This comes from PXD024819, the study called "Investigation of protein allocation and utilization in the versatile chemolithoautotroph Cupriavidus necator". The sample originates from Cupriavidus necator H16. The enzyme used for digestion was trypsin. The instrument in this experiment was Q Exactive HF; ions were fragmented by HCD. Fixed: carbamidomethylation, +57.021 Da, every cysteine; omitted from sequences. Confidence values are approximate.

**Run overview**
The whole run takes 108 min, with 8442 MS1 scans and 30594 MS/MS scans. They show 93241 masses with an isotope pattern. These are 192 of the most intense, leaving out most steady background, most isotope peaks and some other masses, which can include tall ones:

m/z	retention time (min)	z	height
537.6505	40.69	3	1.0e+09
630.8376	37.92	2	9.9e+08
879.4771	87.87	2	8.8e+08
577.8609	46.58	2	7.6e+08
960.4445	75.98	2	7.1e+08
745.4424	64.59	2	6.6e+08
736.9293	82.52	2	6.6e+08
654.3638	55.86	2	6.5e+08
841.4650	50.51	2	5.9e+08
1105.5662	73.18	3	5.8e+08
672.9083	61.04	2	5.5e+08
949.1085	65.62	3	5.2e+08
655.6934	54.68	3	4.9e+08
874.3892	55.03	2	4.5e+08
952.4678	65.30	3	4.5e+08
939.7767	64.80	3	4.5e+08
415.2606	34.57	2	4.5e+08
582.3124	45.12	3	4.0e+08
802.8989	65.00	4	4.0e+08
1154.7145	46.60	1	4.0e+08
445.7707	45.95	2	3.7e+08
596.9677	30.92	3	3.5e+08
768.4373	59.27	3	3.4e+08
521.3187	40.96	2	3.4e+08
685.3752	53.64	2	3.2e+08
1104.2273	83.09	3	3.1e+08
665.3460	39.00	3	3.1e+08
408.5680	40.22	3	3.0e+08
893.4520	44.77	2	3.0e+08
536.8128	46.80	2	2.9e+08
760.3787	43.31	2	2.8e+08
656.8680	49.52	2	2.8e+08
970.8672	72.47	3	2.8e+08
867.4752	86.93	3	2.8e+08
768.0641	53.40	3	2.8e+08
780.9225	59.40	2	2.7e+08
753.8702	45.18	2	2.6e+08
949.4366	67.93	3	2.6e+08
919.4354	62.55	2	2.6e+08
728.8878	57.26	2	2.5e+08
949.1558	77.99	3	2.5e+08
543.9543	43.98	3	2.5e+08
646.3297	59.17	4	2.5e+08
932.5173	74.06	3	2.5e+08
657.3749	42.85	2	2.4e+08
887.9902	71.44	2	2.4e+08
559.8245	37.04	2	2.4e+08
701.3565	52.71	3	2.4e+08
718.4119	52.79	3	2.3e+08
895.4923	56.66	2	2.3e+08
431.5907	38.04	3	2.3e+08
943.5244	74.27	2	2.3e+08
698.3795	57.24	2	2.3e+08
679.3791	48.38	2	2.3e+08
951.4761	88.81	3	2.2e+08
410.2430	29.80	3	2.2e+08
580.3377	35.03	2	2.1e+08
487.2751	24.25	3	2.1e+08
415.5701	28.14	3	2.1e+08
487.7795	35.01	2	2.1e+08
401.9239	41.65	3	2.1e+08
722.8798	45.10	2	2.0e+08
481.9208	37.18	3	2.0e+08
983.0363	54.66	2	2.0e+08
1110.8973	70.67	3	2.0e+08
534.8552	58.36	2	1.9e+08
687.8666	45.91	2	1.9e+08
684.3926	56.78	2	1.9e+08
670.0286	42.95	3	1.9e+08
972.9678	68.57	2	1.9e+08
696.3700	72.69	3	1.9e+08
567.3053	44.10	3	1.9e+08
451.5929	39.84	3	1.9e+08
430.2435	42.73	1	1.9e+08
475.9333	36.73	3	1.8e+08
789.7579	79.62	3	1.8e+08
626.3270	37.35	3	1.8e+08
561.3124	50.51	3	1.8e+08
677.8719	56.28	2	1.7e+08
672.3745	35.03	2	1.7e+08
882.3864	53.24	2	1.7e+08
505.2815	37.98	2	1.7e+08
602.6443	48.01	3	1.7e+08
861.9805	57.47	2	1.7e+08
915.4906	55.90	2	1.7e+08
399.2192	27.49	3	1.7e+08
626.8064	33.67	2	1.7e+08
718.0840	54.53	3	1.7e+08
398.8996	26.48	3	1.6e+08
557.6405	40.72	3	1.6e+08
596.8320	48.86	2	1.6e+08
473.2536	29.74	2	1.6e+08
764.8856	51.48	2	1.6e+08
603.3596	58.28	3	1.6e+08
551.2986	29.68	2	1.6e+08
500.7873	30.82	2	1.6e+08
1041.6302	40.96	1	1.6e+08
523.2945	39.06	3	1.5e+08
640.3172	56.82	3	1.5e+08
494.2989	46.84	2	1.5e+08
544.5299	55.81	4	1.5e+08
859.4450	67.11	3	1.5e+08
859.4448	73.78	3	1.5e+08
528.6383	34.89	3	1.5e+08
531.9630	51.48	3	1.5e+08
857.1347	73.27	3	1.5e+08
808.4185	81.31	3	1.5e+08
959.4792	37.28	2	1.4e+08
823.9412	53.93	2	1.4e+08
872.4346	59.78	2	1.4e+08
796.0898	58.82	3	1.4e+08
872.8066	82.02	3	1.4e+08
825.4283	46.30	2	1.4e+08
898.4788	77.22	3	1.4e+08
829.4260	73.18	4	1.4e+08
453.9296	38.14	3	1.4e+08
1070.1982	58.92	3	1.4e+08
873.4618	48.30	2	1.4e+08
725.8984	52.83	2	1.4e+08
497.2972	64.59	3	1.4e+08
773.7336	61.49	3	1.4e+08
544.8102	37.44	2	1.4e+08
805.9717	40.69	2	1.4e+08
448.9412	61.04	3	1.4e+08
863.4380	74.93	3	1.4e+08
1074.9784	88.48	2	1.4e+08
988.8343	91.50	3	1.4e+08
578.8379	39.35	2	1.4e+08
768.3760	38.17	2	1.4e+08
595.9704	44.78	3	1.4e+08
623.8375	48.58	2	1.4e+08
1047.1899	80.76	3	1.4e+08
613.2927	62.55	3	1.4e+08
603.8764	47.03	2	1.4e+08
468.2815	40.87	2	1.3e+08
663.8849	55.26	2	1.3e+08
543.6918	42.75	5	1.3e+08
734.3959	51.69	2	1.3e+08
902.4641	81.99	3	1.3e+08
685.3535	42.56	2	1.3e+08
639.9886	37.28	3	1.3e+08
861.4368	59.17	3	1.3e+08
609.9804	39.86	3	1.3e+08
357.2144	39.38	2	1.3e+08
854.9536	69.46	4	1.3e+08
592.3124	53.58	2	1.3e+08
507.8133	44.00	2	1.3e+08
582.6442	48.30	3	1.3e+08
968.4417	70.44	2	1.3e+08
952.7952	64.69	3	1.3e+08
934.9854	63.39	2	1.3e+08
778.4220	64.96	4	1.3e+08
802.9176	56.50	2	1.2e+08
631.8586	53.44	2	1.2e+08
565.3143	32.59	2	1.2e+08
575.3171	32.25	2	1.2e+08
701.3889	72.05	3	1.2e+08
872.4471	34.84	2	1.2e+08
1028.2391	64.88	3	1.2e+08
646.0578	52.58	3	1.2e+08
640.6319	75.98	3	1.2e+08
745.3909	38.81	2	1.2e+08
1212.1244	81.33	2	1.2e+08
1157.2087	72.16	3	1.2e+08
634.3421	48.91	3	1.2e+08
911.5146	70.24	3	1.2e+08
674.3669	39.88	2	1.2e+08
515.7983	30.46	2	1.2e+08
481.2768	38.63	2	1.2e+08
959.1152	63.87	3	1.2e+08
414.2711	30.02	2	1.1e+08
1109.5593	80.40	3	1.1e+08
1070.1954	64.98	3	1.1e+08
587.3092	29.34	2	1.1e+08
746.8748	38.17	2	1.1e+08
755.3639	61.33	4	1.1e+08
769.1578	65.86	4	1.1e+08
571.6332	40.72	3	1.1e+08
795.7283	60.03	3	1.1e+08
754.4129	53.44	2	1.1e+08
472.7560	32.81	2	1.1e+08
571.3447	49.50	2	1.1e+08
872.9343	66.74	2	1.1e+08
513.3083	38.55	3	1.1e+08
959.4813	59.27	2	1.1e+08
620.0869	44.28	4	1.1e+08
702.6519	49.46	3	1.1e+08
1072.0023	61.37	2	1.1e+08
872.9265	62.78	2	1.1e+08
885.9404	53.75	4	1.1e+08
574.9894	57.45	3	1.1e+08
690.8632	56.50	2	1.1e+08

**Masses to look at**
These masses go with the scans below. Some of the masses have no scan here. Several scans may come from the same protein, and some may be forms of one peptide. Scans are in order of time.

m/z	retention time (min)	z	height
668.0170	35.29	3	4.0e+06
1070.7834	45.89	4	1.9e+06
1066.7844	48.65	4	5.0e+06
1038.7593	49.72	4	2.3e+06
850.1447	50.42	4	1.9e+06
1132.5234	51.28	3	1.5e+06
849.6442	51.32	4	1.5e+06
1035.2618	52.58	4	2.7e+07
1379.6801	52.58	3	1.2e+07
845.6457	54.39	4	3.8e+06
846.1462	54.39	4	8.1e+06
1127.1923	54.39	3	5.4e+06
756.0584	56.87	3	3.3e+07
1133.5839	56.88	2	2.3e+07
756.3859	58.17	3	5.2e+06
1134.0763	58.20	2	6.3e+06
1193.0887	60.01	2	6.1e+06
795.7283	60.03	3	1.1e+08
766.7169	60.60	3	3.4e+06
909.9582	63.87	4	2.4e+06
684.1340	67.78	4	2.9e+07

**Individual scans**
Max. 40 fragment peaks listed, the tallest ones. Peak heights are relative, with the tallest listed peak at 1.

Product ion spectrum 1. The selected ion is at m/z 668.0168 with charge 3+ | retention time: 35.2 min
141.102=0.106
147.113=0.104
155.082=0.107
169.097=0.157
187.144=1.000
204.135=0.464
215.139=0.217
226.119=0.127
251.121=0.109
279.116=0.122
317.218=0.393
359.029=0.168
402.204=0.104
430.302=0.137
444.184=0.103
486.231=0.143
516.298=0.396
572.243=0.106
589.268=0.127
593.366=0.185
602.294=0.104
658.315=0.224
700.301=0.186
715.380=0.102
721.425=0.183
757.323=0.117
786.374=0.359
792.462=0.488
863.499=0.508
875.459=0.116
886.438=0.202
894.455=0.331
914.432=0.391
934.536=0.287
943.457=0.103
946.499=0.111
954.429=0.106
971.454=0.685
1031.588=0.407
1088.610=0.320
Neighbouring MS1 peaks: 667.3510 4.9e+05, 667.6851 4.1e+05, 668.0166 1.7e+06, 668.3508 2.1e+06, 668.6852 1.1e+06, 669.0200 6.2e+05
Fragment matches:
y1 +K 147.113
y2 +G 204.135
y3 +I 317.218
y4 +I 430.302
y5 +Y 593.366
y6 +Q 721.425
y7 +A 792.462
y8 +A 863.499
y9 +A 934.536
y10 +P 1031.588
y10^2 516.298
y11 +G 1088.610
y17^2 894.455
b2 +TI 215.139
b6 658.315
b7 +Q 786.374
b8 +Q 914.432
b9 +G 971.454
b9^2 486.231
b9-NH3 954.429
a2 187.144
a8 886.438
a9 943.457
int PA-CO 141.102
int GP 155.082
int PA 169.097
int GPA 226.119
int GRDD 444.184
int PAAAQY 602.294
Peptide call: TIGRDDQQGPAAAQYIIGK
Reliability: 0.99
From: ABC-type transporter, periplasmic component: HAAT family (livK1, Q0K8G3)

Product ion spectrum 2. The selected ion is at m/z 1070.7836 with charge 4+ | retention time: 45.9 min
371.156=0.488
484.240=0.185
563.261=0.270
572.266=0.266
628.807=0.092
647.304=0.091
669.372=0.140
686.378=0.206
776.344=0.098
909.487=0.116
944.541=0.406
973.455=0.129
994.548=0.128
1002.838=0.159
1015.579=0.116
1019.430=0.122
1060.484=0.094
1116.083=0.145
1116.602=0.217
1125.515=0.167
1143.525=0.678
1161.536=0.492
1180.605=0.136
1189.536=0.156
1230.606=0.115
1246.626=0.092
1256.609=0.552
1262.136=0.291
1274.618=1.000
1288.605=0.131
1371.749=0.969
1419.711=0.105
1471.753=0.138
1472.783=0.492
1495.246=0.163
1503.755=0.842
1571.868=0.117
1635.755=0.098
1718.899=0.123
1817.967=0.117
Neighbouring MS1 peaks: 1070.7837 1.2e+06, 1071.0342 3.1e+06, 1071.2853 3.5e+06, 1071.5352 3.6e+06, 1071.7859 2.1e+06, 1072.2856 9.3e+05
Fragment matches:
y8 944.541
y9 +A 1015.579
y13 1371.749
y13^2 686.378
y14 +T 1472.783
y15 +V 1571.868
y16 +M(ox) 1718.899
y17 +V 1817.967
y17^2 909.487
y19^2 +GI 994.548
y21^2 +NE 1116.083
y22^2 +E 1180.605
y23^2 +Y 1262.136
y26^2 +SDI 1419.711
y28^2 +PA 1503.755
y28^3 1002.838
b6 669.372
b9 +CSG 973.455
b10 +S 1060.484
b11 +T 1161.536
b12 +I 1274.618
y28-CH4SO^2 1471.753
y28-NH3^2 1495.246
b11-H2O 1143.525
b11-H2O^2 572.266
b12-H2O 1256.609
b12-H2O^2 628.807
a12 1246.626
int PASD 371.156
int PASDI 484.240
int PASDIY 647.304
Peptide call: YVIGHVCSGSTIPASDIYENEGIVM(ox)VTPSATAPQLTETKK
Reliability: 0.45
Runners-up: YVIGHVCSGSTLPASDIYENEGIVM(ox)VTPSATAPQLTETKK 0.45
I/L variants: identical fragment masses.
From: ABC-type transporter, periplasmic component: HAAT family (livK1, Q0K8G3)

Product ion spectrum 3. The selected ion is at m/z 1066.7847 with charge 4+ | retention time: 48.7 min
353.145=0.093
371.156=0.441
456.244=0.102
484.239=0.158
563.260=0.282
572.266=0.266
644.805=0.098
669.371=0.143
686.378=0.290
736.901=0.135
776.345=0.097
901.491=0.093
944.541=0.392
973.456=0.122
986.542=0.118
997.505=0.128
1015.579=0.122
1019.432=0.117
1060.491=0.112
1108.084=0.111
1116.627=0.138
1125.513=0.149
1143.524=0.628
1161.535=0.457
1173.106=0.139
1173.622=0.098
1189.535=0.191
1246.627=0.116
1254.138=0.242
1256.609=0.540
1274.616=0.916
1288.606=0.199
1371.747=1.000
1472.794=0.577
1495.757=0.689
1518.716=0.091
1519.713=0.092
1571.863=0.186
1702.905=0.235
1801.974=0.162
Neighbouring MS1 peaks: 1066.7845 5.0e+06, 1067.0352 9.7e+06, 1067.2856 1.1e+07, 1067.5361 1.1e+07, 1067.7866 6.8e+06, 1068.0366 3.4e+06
Fragment matches:
y8 944.541
y9 +A 1015.579
y10 +T 1116.627
y13 +PSA 1371.747
y13^2 686.378
y14 +T 1472.794
y14^2 736.901
y15 +V 1571.863
y16 +M 1702.905
y17 +V 1801.974
y17^2 901.491
y19^2 +GI 986.542
y21^2 +NE 1108.084
y23^2 +YE 1254.138
y28^2 1495.757
y28^3 997.505
b6 669.371
b9 +CSG 973.456
b10 +S 1060.491
b11 +T 1161.535
b12 +I 1274.616
b11-H2O 1143.524
b11-H2O^2 572.266
b12-H2O 1256.609
a12 1246.627
int PASD 371.156
int PASDI 484.239
Peptide call: YVIGHVCSGSTIPASDIYENEGIVMVTPSATAPQLTETKK
Reliability: 0.45
Runners-up: YVIGHVCSGSTLPASDIYENEGIVMVTPSATAPQLTETKK 0.45
I/L variants: identical fragment masses.
From: ABC-type transporter, periplasmic component: HAAT family (livK1, Q0K8G3)

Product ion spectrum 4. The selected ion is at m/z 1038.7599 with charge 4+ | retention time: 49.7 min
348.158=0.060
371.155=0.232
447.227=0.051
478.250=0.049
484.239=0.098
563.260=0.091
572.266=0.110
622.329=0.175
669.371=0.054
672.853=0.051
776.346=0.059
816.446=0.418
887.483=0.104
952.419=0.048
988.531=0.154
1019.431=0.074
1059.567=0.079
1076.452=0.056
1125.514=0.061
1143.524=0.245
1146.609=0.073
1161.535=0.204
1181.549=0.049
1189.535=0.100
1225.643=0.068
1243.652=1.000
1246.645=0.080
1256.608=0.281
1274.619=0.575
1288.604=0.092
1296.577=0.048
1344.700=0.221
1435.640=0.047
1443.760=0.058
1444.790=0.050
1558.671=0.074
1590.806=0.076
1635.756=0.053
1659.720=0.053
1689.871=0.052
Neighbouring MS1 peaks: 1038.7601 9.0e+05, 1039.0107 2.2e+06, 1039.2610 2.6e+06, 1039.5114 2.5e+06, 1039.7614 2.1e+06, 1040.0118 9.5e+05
Fragment matches:
y4 478.250
y7 +PQL 816.446
y8 +A 887.483
y9 +T 988.531
y10 +A 1059.567
y11 +S 1146.609
y12 +P 1243.652
y12^2 622.329
y13 +T 1344.700
y13^2 672.853
y14 +V 1443.760
y15 +M(ox) 1590.806
y16 +V 1689.871
b6 669.371
b11 1161.535
b12 +I 1274.619
y12-H2O 1225.643
b11-H2O 1143.524
b11-H2O^2 572.266
b12-H2O 1256.608
int M(ox)VT 348.158
int PASD 371.155
int VM(ox)VT 447.227
int PASDI 484.239
Peptide call: YVIGHVCSGSTIPASDIYENEGIVM(ox)VTPSATAPQLTETK
Reliability: 0.45
Runners-up: YVIGHVCSGSTLPASDIYENEGIVM(ox)VTPSATAPQLTETK 0.45
I/L variants: identical fragment masses.
From: ABC-type transporter, periplasmic component: HAAT family (livK1, Q0K8G3)

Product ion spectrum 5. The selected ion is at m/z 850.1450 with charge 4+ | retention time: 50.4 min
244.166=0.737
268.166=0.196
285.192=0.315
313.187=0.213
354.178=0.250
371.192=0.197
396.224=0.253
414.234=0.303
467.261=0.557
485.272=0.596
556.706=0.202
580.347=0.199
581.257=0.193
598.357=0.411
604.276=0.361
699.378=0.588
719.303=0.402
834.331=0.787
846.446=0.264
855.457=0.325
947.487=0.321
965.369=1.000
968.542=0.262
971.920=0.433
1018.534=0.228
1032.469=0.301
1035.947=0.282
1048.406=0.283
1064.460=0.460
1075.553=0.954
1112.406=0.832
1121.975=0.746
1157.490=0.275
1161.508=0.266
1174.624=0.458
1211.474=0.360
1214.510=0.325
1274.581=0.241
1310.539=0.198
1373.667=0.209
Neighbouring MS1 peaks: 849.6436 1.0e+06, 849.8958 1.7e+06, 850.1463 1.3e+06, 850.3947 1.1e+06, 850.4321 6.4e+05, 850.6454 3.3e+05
Fragment matches:
y2 +PK 244.166
y5 +ACE 604.276
y6 +D 719.303
y7 +D 834.331
y8 +M 965.369
y9 +M(ox) 1112.406
y9^2 556.706
y10 +V 1211.474
y11 +V 1310.539
y17^2 971.920
y19^2 +GA 1035.947
y20^2 +G 1064.460
y21^2 +N(deam) 1121.975
y22^2 +A 1157.490
y23^2 +N 1214.510
b4 313.187
b5 +T 414.234
b6 +A 485.272
b7 +I 598.357
b9 +EQ 855.457
b10 +L 968.542
y9-CH4SO 1048.406
b5-H2O 396.224
b6-H2O 467.261
b7-H2O 580.347
a4 285.192
int IEQ 371.192
Peptide call: AGALTAIEQLNAN(deam)GGAGGNKFEVVM(ox)MDDACEPK isolated at M+2
Reliability: 0.90
From: ABC-type transporter, periplasmic component: HAAT family (livK1, Q0K8G3)

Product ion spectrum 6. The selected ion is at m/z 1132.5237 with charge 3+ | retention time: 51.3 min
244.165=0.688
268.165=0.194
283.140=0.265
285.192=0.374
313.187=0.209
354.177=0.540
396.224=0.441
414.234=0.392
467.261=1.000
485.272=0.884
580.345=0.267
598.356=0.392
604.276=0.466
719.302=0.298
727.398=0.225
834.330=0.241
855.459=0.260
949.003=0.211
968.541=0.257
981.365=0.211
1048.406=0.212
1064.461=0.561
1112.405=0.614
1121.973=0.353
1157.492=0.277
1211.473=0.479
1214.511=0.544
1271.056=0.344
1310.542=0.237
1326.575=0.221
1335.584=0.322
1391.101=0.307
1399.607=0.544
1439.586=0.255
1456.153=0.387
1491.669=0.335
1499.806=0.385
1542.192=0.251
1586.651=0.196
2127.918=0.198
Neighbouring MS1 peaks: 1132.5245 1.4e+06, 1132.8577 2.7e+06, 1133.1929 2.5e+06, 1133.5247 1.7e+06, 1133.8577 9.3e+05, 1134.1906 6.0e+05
Fragment matches:
y2 +PK 244.165
y5 +ACE 604.276
y6 +D 719.302
y7 +D 834.330
y8 +M(ox) 981.365
y9 +M 1112.405
y10 +V 1211.473
y11 +V 1310.542
y12 +E 1439.586
y13 +F 1586.651
y20 2127.918
y20^2 1064.461
y21^2 +N(deam) 1121.973
y22^2 +A 1157.492
y23^2 +N 1214.511
y24^2 +L 1271.056
y26^2 +EQ 1399.607
y27^2 +I 1456.153
y28^2 +A 1491.669
y29^2 +T 1542.192
b4 313.187
b5 +T 414.234
b6 +A 485.272
b7 +I 598.356
b8 +E 727.398
b9 +Q 855.459
b10 +L 968.541
y9-CH4SO 1048.406
y25-NH3^2 1326.575
y26-NH3^2 1391.101
b5-H2O 396.224
b6-H2O 467.261
b7-H2O 580.345
a4 285.192
Peptide call: AGALTAIEQLNAN(deam)GGAGGNKFEVVMM(ox)DDACEPK
Reliability: 0.95
From: ABC-type transporter, periplasmic component: HAAT family (livK1, Q0K8G3)

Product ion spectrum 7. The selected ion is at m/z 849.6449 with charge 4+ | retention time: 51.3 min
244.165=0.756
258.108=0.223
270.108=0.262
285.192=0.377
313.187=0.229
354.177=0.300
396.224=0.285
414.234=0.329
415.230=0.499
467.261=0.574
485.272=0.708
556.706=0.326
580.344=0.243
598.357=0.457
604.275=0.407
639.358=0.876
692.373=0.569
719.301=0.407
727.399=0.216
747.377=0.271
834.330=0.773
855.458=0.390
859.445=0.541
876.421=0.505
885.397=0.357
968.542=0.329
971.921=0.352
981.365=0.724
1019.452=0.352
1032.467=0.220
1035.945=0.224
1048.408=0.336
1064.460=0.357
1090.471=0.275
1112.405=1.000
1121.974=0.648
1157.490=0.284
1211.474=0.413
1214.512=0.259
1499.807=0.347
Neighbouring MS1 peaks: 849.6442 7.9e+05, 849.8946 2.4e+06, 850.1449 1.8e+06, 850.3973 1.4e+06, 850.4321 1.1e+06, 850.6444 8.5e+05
Same neutral mass as scan 6, in a different charge state and at about the same time. Recurring here: that scan's y7, y8, y9, y10, y20^2, y21^2, y22^2 and y23^2.
Fragment matches:
y2 +PK 244.165
y5 +ACE 604.275
y6 +D 719.301
y7 +D 834.330
y8 +M(ox) 981.365
y9 +M 1112.405
y9^2 556.706
y10 +V 1211.474
y17^2 971.921
y19^2 +GA 1035.945
y20^2 +G 1064.460
y21^2 +N(deam) 1121.974
y22^2 +A 1157.490
y23^2 +N 1214.512
b4 313.187
b5 +T 414.234
b6 +A 485.272
b7 +I 598.357
b8 +E 727.399
b9 +Q 855.458
b10 +L 968.542
y9-CH4SO 1048.408
y20-CH4SO^2 1032.467
b5-H2O 396.224
b6-H2O 467.261
b7-H2O 580.344
a4 285.192
int EQ 258.108
Peptide call: AGALTAIEQLNAN(deam)GGAGGNKFEVVMM(ox)DDACEPK
Reliability: 0.95
From: ABC-type transporter, periplasmic component: HAAT family (livK1, Q0K8G3)

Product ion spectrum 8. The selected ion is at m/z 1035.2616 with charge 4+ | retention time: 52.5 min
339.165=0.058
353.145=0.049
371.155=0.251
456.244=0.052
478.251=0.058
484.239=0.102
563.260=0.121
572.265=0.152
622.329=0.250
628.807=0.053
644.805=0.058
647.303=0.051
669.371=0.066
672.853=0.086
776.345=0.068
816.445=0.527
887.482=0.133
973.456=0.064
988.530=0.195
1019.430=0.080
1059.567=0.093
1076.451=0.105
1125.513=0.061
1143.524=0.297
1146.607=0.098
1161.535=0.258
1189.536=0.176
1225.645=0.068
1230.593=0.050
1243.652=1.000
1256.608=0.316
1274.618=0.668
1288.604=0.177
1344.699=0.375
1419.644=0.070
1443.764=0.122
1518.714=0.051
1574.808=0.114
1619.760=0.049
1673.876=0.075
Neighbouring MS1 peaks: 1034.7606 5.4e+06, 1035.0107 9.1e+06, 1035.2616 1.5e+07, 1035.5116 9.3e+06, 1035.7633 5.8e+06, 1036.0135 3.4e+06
Fragment matches:
y4 478.251
y7 +PQL 816.445
y8 +A 887.482
y9 +T 988.530
y10 +A 1059.567
y11 +S 1146.607
y12 +P 1243.652
y12^2 622.329
y13 +T 1344.699
y13^2 672.853
y14 +V 1443.764
y15 +M 1574.808
y16 +V 1673.876
b6 669.371
b9 +CSG 973.456
b11 +ST 1161.535
b12 +I 1274.618
y12-H2O 1225.645
b11-H2O 1143.524
b11-H2O^2 572.265
b12-H2O 1256.608
b12-H2O^2 628.807
int PASD 371.155
int PASDI 484.239
int PASDIY 647.303
Peptide call: YVIGHVCSGSTIPASDIYENEGIVMVTPSATAPQLTETK isolated at M+2
Reliability: 0.45
Runners-up: YVIGHVCSGSTLPASDIYENEGIVMVTPSATAPQLTETK isolated at M+2 0.45
I/L variants: identical fragment masses.
From: ABC-type transporter, periplasmic component: HAAT family (livK1, Q0K8G3)

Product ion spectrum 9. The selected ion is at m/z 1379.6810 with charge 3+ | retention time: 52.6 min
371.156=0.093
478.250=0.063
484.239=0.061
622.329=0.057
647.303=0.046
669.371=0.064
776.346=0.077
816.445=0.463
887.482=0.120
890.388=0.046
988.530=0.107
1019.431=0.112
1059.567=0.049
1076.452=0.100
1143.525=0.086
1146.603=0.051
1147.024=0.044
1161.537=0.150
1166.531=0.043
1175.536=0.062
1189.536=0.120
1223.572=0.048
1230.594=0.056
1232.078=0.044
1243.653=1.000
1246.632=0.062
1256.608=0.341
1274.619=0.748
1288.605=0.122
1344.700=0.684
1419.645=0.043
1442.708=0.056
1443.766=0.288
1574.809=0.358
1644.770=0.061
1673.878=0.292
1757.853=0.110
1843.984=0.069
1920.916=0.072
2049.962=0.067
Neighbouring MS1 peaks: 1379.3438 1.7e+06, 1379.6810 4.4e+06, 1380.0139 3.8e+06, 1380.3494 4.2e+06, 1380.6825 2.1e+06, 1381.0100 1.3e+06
Fragment matches:
y4 478.250
y7 +PQL 816.445
y8 +A 887.482
y9 +T 988.530
y10 +A 1059.567
y11 +S 1146.603
y12 +P 1243.653
y12^2 622.329
y13 +T 1344.700
y14 +V 1443.766
y15 +M 1574.809
y16 +V 1673.878
y18 +GI 1843.984
y23^2 1246.632
b6 669.371
b11 1161.537
b12 +I 1274.619
b14 +PA 1442.708
b16 +SD 1644.770
b17 +I 1757.853
b18 +Y 1920.916
b19 +E 2049.962
b21^2 +NE 1147.024
b22^2 +G 1175.536
b23^2 +I 1232.078
b11-H2O 1143.525
b12-H2O 1256.608
b22-H2O^2 1166.531
b23-NH3^2 1223.572
int PASD 371.156
int PASDI 484.239
int PASDIY 647.303
Peptide call: YVIGHVCSGSTIPASDIYENEGIVMVTPSATAPQLTETK isolated at M+1
Reliability: 0.50
Runners-up: YVIGHVCSGSTLPASDIYENEGIVMVTPSATAPQLTETK isolated at M+1 0.50
I/L variants: identical fragment masses.
From: ABC-type transporter, periplasmic component: HAAT family (livK1, Q0K8G3)

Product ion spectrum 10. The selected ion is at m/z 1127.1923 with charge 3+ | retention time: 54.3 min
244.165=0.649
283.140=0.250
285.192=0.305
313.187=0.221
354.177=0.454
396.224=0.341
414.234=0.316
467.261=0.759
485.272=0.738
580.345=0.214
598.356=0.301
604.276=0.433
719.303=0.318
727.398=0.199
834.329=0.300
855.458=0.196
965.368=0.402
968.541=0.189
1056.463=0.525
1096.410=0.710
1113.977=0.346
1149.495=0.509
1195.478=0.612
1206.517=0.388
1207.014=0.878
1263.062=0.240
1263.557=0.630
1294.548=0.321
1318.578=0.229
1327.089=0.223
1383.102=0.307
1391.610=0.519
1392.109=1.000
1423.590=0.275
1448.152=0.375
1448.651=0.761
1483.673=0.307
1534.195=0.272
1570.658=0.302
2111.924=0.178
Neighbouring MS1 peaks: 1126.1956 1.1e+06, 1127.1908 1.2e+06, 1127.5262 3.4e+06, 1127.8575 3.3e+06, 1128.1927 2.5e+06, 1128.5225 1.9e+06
Relative to scan 6, the neutral mass is about 15.99 Da lighter. Recurring here: scan 6's b7, b8, b9, b10, y2, y5, y6 and y7. Moved by the same mass: that scan's y8 to 965.368, y9 to 1096.410, y10 to 1195.478, y11 to 1294.548, y12 to 1423.590.
Fragment matches:
y2 +PK 244.165
y5 +ACE 604.276
y6 +D 719.303
y7 +D 834.329
y8 +M 965.368
y9 +M 1096.410
y10 +V 1195.478
y11 +V 1294.548
y12 +E 1423.590
y13 +F 1570.658
y20 2111.924
y20^2 1056.463
y21^2 +N(deam) 1113.977
y22^2 +A 1149.495
y23^2 +N 1206.517
y24^2 +L 1263.062
y25^2 +Q 1327.089
y26^2 +E 1391.610
y27^2 +I 1448.152
y28^2 +A 1483.673
y29^2 +T 1534.195
b4 313.187
b5 +T 414.234
b6 +A 485.272
b7 +I 598.356
b8 +E 727.398
b9 +Q 855.458
b10 +L 968.541
y25-NH3^2 1318.578
y26-NH3^2 1383.102
b5-H2O 396.224
b6-H2O 467.261
b7-H2O 580.345
a4 285.192
y23^2 isotope 1207.014
y24^2 isotope 1263.557
y26^2 isotope 1392.109
y27^2 isotope 1448.651
Peptide call: AGALTAIEQLNAN(deam)GGAGGNKFEVVMMDDACEPK
Reliability: 0.99
From: ABC-type transporter, periplasmic component: HAAT family (livK1, Q0K8G3)

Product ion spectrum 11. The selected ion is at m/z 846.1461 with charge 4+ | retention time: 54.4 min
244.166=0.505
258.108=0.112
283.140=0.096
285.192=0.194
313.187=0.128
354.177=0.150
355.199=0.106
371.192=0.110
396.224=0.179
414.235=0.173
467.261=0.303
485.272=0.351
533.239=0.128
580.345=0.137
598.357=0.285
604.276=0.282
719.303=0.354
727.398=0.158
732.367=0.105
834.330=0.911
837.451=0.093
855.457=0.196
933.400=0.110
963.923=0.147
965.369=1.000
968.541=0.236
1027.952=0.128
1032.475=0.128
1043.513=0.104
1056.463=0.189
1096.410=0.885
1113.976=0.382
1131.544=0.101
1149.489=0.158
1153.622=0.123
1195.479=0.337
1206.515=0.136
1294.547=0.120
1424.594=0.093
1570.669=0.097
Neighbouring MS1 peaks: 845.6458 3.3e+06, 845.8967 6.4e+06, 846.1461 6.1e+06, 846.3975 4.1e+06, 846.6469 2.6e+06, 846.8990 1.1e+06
Fragment matches:
y2 +PK 244.166
y4 +CE 533.239
y5 +A 604.276
y6 +D 719.303
y7 +D 834.330
y8 +M 965.369
y9 +M 1096.410
y10 +V 1195.479
y11 +V 1294.547
y13 +FE 1570.669
y17^2 963.923
y19^2 +GA 1027.952
y20^2 +G 1056.463
y21^2 +N(deam) 1113.976
y22^2 +A 1149.489
y23^2 +N 1206.515
b4 313.187
b5 +T 414.235
b6 +A 485.272
b7 +I 598.357
b8 +E 727.398
b9 +Q 855.457
b10 +L 968.541
b12 +NA 1153.622
b22^2 1043.513
y3-H2O 355.199
b5-H2O 396.224
b6-H2O 467.261
b7-H2O 580.345
b9-H2O 837.451
a4 285.192
int EQ 258.108
int IEQ 371.192
Peptide call: AGALTAIEQLNAN(deam)GGAGGNKFEVVMMDDACEPK isolated at M+2
Reliability: 0.90
From: ABC-type transporter, periplasmic component: HAAT family (livK1, Q0K8G3)

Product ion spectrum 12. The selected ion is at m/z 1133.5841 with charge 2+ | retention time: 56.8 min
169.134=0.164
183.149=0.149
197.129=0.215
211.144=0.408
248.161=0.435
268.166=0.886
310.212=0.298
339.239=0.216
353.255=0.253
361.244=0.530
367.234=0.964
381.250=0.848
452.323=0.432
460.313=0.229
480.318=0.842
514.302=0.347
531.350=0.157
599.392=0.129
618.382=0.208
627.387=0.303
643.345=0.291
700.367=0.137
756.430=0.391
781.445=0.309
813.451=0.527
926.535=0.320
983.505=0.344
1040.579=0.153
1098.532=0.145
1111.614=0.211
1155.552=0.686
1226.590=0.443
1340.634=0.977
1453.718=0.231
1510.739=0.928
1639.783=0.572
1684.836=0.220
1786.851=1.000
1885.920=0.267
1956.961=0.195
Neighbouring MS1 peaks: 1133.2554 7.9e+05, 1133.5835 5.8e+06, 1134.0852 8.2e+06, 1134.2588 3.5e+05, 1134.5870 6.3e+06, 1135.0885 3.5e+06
Fragment matches:
y2 +TK 248.161
y3 +I 361.244
y4 +V 460.313
y5 +A 531.350
y6 +S 618.382
y7 +Y 781.445
y9 +SD 983.505
y10 +D 1098.532
y11 +G 1155.552
y12 +A 1226.590
y13 +N 1340.634
y14 +I 1453.718
y15 +G 1510.739
y16 +E 1639.783
y17 +F 1786.851
y18 +V 1885.920
y19 +A 1956.961
b2 +IP 211.144
b3 +V 310.212
b4 +A 381.250
b5 +V 480.318
b6 +F 627.387
b7 +E 756.430
b8 +G 813.451
b9 +I 926.535
b10 +N 1040.579
b11 +A 1111.614
a2 183.149
a4 353.255
a5 452.323
a6 599.392
int PV-CO 169.134
int PV 197.129
int PVA 268.166
int PVAV 367.234
int PVAVF 514.302
int PVAVFE 643.345
Peptide call: IPVAVFEGINAGDSDYSAVITK
Reliability: 0.99
From: ABC-type transporter, periplasmic component: HAAT family (livK1, Q0K8G3)

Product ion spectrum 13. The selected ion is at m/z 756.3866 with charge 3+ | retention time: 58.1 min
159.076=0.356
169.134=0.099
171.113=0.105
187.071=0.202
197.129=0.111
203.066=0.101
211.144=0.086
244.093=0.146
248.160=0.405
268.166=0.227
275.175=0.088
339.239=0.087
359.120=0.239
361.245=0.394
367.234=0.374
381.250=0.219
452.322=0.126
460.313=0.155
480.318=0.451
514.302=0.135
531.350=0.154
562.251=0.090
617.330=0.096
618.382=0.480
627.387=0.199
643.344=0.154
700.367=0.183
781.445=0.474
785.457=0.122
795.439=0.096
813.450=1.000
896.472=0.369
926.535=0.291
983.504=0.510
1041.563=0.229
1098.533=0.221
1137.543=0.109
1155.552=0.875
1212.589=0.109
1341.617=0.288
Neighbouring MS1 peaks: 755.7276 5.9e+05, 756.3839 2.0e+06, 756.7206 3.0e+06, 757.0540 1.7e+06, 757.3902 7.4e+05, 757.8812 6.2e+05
Compared with scan 12, this peptide measures about 0.98 Da heavier. The peaks in common include scan 12's y3, y4, y5, y6, y7, y9, y10 and y11. Moved by the same mass: scan 12's b10 to 1041.563, y13 to 1341.617.
Fragment matches:
y2 +TK 248.160
y3 +I 361.245
y4 +V 460.313
y5 +A 531.350
y6 +S 618.382
y7 +Y 781.445
y8 +D 896.472
y9 +S 983.504
y10 +D 1098.533
y11 +G 1155.552
y13 +N(deam)A 1341.617
b2 +IP 211.144
b4 +VA 381.250
b5 +V 480.318
b6 +F 627.387
b8 +EG 813.450
b9 +I 926.535
b10 +N(deam) 1041.563
y11-H2O 1137.543
b8-H2O 795.439
a5 452.322
a8 785.457
int SA 159.076
int PV-CO 169.134
int VA 171.113
int EG 187.071
int PV 197.129
int DS 203.066
int N(deam)AG 244.093
int PVA 268.166
int N(deam)AGD 359.120
int PVAV 367.234
int PVAVF 514.302
int PVAVFE 643.344
Peptide call: IPVAVFEGIN(deam)AGDSDYSAVITK
Reliability: 0.99
From: ABC-type transporter, periplasmic component: HAAT family (livK1, Q0K8G3)

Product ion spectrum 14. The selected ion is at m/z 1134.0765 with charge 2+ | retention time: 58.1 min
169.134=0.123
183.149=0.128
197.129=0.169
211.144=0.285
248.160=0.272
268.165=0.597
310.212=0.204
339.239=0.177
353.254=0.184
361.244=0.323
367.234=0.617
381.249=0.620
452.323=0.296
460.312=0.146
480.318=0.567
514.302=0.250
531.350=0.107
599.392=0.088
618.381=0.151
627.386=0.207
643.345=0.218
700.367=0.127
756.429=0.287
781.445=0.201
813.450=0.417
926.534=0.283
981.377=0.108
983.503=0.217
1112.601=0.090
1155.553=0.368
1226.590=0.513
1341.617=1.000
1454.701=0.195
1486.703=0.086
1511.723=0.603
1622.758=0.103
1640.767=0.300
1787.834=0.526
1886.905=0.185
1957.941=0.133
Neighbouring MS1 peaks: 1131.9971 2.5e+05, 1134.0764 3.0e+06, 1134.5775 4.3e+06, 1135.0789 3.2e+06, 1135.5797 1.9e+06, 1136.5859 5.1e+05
The same neutral mass as scan 13, in a different charge state and at about the same time. The peaks in common include scan 13's y3, y4, y5, y6, y7, y9, y11 and y13.
Fragment matches:
y2 +TK 248.160
y3 +I 361.244
y4 +V 460.312
y5 +A 531.350
y6 +S 618.381
y7 +Y 781.445
y9 +SD 983.503
y11 +GD 1155.553
y12 +A 1226.590
y13 +N(deam) 1341.617
y14 +I 1454.701
y15 +G 1511.723
y16 +E 1640.767
y17 +F 1787.834
y18 +V 1886.905
y19 +A 1957.941
b2 +IP 211.144
b3 +V 310.212
b4 +A 381.249
b5 +V 480.318
b6 +F 627.386
b7 +E 756.429
b8 +G 813.450
b9 +I 926.534
b11 +N(deam)A 1112.601
b15 1486.703
y16-H2O 1622.758
a2 183.149
a4 353.254
a5 452.323
a6 599.392
int PV-CO 169.134
int PV 197.129
int PVA 268.165
int PVAV 367.234
int PVAVF 514.302
int PVAVFE 643.345
Peptide call: IPVAVFEGIN(deam)AGDSDYSAVITK
Reliability: 0.99
From: ABC-type transporter, periplasmic component: HAAT family (livK1, Q0K8G3)

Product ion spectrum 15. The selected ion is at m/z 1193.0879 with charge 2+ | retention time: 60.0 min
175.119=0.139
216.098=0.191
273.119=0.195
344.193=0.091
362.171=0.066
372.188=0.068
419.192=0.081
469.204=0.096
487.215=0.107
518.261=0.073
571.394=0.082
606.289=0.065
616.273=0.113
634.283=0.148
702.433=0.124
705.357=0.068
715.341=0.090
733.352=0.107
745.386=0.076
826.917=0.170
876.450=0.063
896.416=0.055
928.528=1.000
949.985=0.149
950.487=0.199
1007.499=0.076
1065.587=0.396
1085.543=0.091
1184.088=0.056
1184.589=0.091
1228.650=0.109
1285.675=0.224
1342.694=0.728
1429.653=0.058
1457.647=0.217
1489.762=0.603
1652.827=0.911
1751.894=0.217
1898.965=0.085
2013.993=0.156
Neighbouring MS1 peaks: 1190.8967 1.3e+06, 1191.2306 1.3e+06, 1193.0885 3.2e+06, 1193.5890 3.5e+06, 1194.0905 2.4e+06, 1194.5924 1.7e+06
Fragment matches:
y1 +R 175.119
y5 571.394
y6 +M 702.433
y8 +PE 928.528
y9 +H 1065.587
y10 +Y 1228.650
y11 +G 1285.675
y12 +G 1342.694
y13 +F 1489.762
y13^2 745.386
y14 +Y 1652.827
y14^2 826.917
y15 +V 1751.894
y15^2 876.450
y16 +F 1898.965
y16^2 949.985
y17 +D 2013.993
y17^2 1007.499
y19^2 +GV 1085.543
b2 +SQ 216.098
b3 +G 273.119
b4 +V 372.188
b5 +D 487.215
b6 +F 634.283
b7 +V 733.352
b8 +Y 896.416
b13 1457.647
b5-H2O 469.204
b6-H2O 616.273
b7-H2O 715.341
a4 344.193
a6 606.289
a7 705.357
a13 1429.653
precursor-H2O^2 1184.088
int VDF 362.171
int GVDF 419.192
y16^2 isotope 950.487
precursor-H2O^2 isotope 1184.589
Peptide call: SQGVDFVYFGGYHPEMGLLLR
Reliability: 0.99
From: ABC-type transporter, periplasmic component: HAAT family (livK1, Q0K8G3)

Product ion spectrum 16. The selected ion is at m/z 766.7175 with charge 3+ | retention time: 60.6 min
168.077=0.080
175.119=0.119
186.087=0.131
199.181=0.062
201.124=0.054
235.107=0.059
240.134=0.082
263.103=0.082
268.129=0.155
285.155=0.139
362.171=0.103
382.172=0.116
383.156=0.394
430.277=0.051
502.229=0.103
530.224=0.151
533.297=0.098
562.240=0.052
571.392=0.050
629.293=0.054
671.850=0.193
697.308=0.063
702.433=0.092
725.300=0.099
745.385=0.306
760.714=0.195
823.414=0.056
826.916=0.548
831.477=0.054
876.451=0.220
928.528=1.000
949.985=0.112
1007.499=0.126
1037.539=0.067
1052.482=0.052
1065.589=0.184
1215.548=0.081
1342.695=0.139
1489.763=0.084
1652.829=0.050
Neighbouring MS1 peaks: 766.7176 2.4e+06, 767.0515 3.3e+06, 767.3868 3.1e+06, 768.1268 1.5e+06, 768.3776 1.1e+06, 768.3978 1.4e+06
Relative to scan 15, this peptide measures about 87.03 Da lighter. Recurring here: that scan's y12, y13, y13^2, y14, y14^2, y15^2, y16^2 and y17^2. Moved by the same mass: that scan's b3 to 186.087 (b2 here), b4 to 285.155 (b3 here).
Fragment matches:
y1 +R 175.119
y5 571.392
y6 +M 702.433
y7 +E 831.477
y8 +P 928.528
y9 +H 1065.589
y9^2 533.297
y12 +GGY 1342.695
y12^2 671.850
y13 +F 1489.763
y13^2 745.385
y14 +Y 1652.829
y14^2 826.916
y15^2 +V 876.451
y16^2 +F 949.985
y17^2 +D 1007.499
b2 +QG 186.087
b3 +V 285.155
b2-H2O 168.077
b3-NH3 268.129
b4-H2O 382.172
b4-NH3 383.156
b5-NH3 530.224
b6-NH3 629.293
b10-H2O 1052.482
b11-H2O 1215.548
precursor-H2O^3 760.714
int DF-CO 235.107
int DF 263.103
int VDF 362.171
Peptide call: QGVDFVYFGGYHPEMGLLLR
Reliability: 0.99
From: ABC-type transporter, periplasmic component: HAAT family (livK1, Q0K8G3)

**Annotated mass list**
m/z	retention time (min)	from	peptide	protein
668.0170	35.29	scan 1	TIGRDDQQGPAAAQYIIGK	livK1
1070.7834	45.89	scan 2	YVIGHVCSGSTIPASDIYENEGIVM(ox)VTPSATAPQLTETKK (I or L uncertain)	livK1
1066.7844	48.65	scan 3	YVIGHVCSGSTIPASDIYENEGIVMVTPSATAPQLTETKK (I or L uncertain)	livK1
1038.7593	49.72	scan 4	YVIGHVCSGSTIPASDIYENEGIVM(ox)VTPSATAPQLTETK (I or L uncertain)	livK1
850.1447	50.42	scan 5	AGALTAIEQLNAN(deam)GGAGGNKFEVVM(ox)MDDACEPK isolated at M+2	livK1
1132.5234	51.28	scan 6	AGALTAIEQLNAN(deam)GGAGGNKFEVVMM(ox)DDACEPK	livK1
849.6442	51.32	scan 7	AGALTAIEQLNAN(deam)GGAGGNKFEVVMM(ox)DDACEPK	livK1
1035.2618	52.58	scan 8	YVIGHVCSGSTIPASDIYENEGIVMVTPSATAPQLTETK isolated at M+2 (I or L uncertain)	livK1
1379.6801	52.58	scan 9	YVIGHVCSGSTIPASDIYENEGIVMVTPSATAPQLTETK isolated at M+1 (I or L uncertain)	livK1
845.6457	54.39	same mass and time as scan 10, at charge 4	AGALTAIEQLNAN(deam)GGAGGNKFEVVMMDDACEPK	livK1
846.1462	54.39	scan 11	AGALTAIEQLNAN(deam)GGAGGNKFEVVMMDDACEPK isolated at M+2	livK1
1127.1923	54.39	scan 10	AGALTAIEQLNAN(deam)GGAGGNKFEVVMMDDACEPK	livK1
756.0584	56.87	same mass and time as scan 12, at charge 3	IPVAVFEGINAGDSDYSAVITK	livK1
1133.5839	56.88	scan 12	IPVAVFEGINAGDSDYSAVITK	livK1
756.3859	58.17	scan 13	IPVAVFEGIN(deam)AGDSDYSAVITK	livK1
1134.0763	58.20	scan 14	IPVAVFEGIN(deam)AGDSDYSAVITK	livK1
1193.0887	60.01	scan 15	SQGVDFVYFGGYHPEMGLLLR	livK1
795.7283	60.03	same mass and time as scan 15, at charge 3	SQGVDFVYFGGYHPEMGLLLR	livK1
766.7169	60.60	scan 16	QGVDFVYFGGYHPEMGLLLR	livK1
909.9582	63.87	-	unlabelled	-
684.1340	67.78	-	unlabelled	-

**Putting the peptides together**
- Scans 1, 2, 3, 4, 5, 6, 7, 8, 9, 10, 11, 12, 13, 14, 15 and 16: 7 peptides of ABC-type transporter, periplasmic component: HAAT family (livK1, Q0K8G3). These scans cover residues 48-80, 96-135, 142-160, 192-213 and 216-236 of its 371 residues.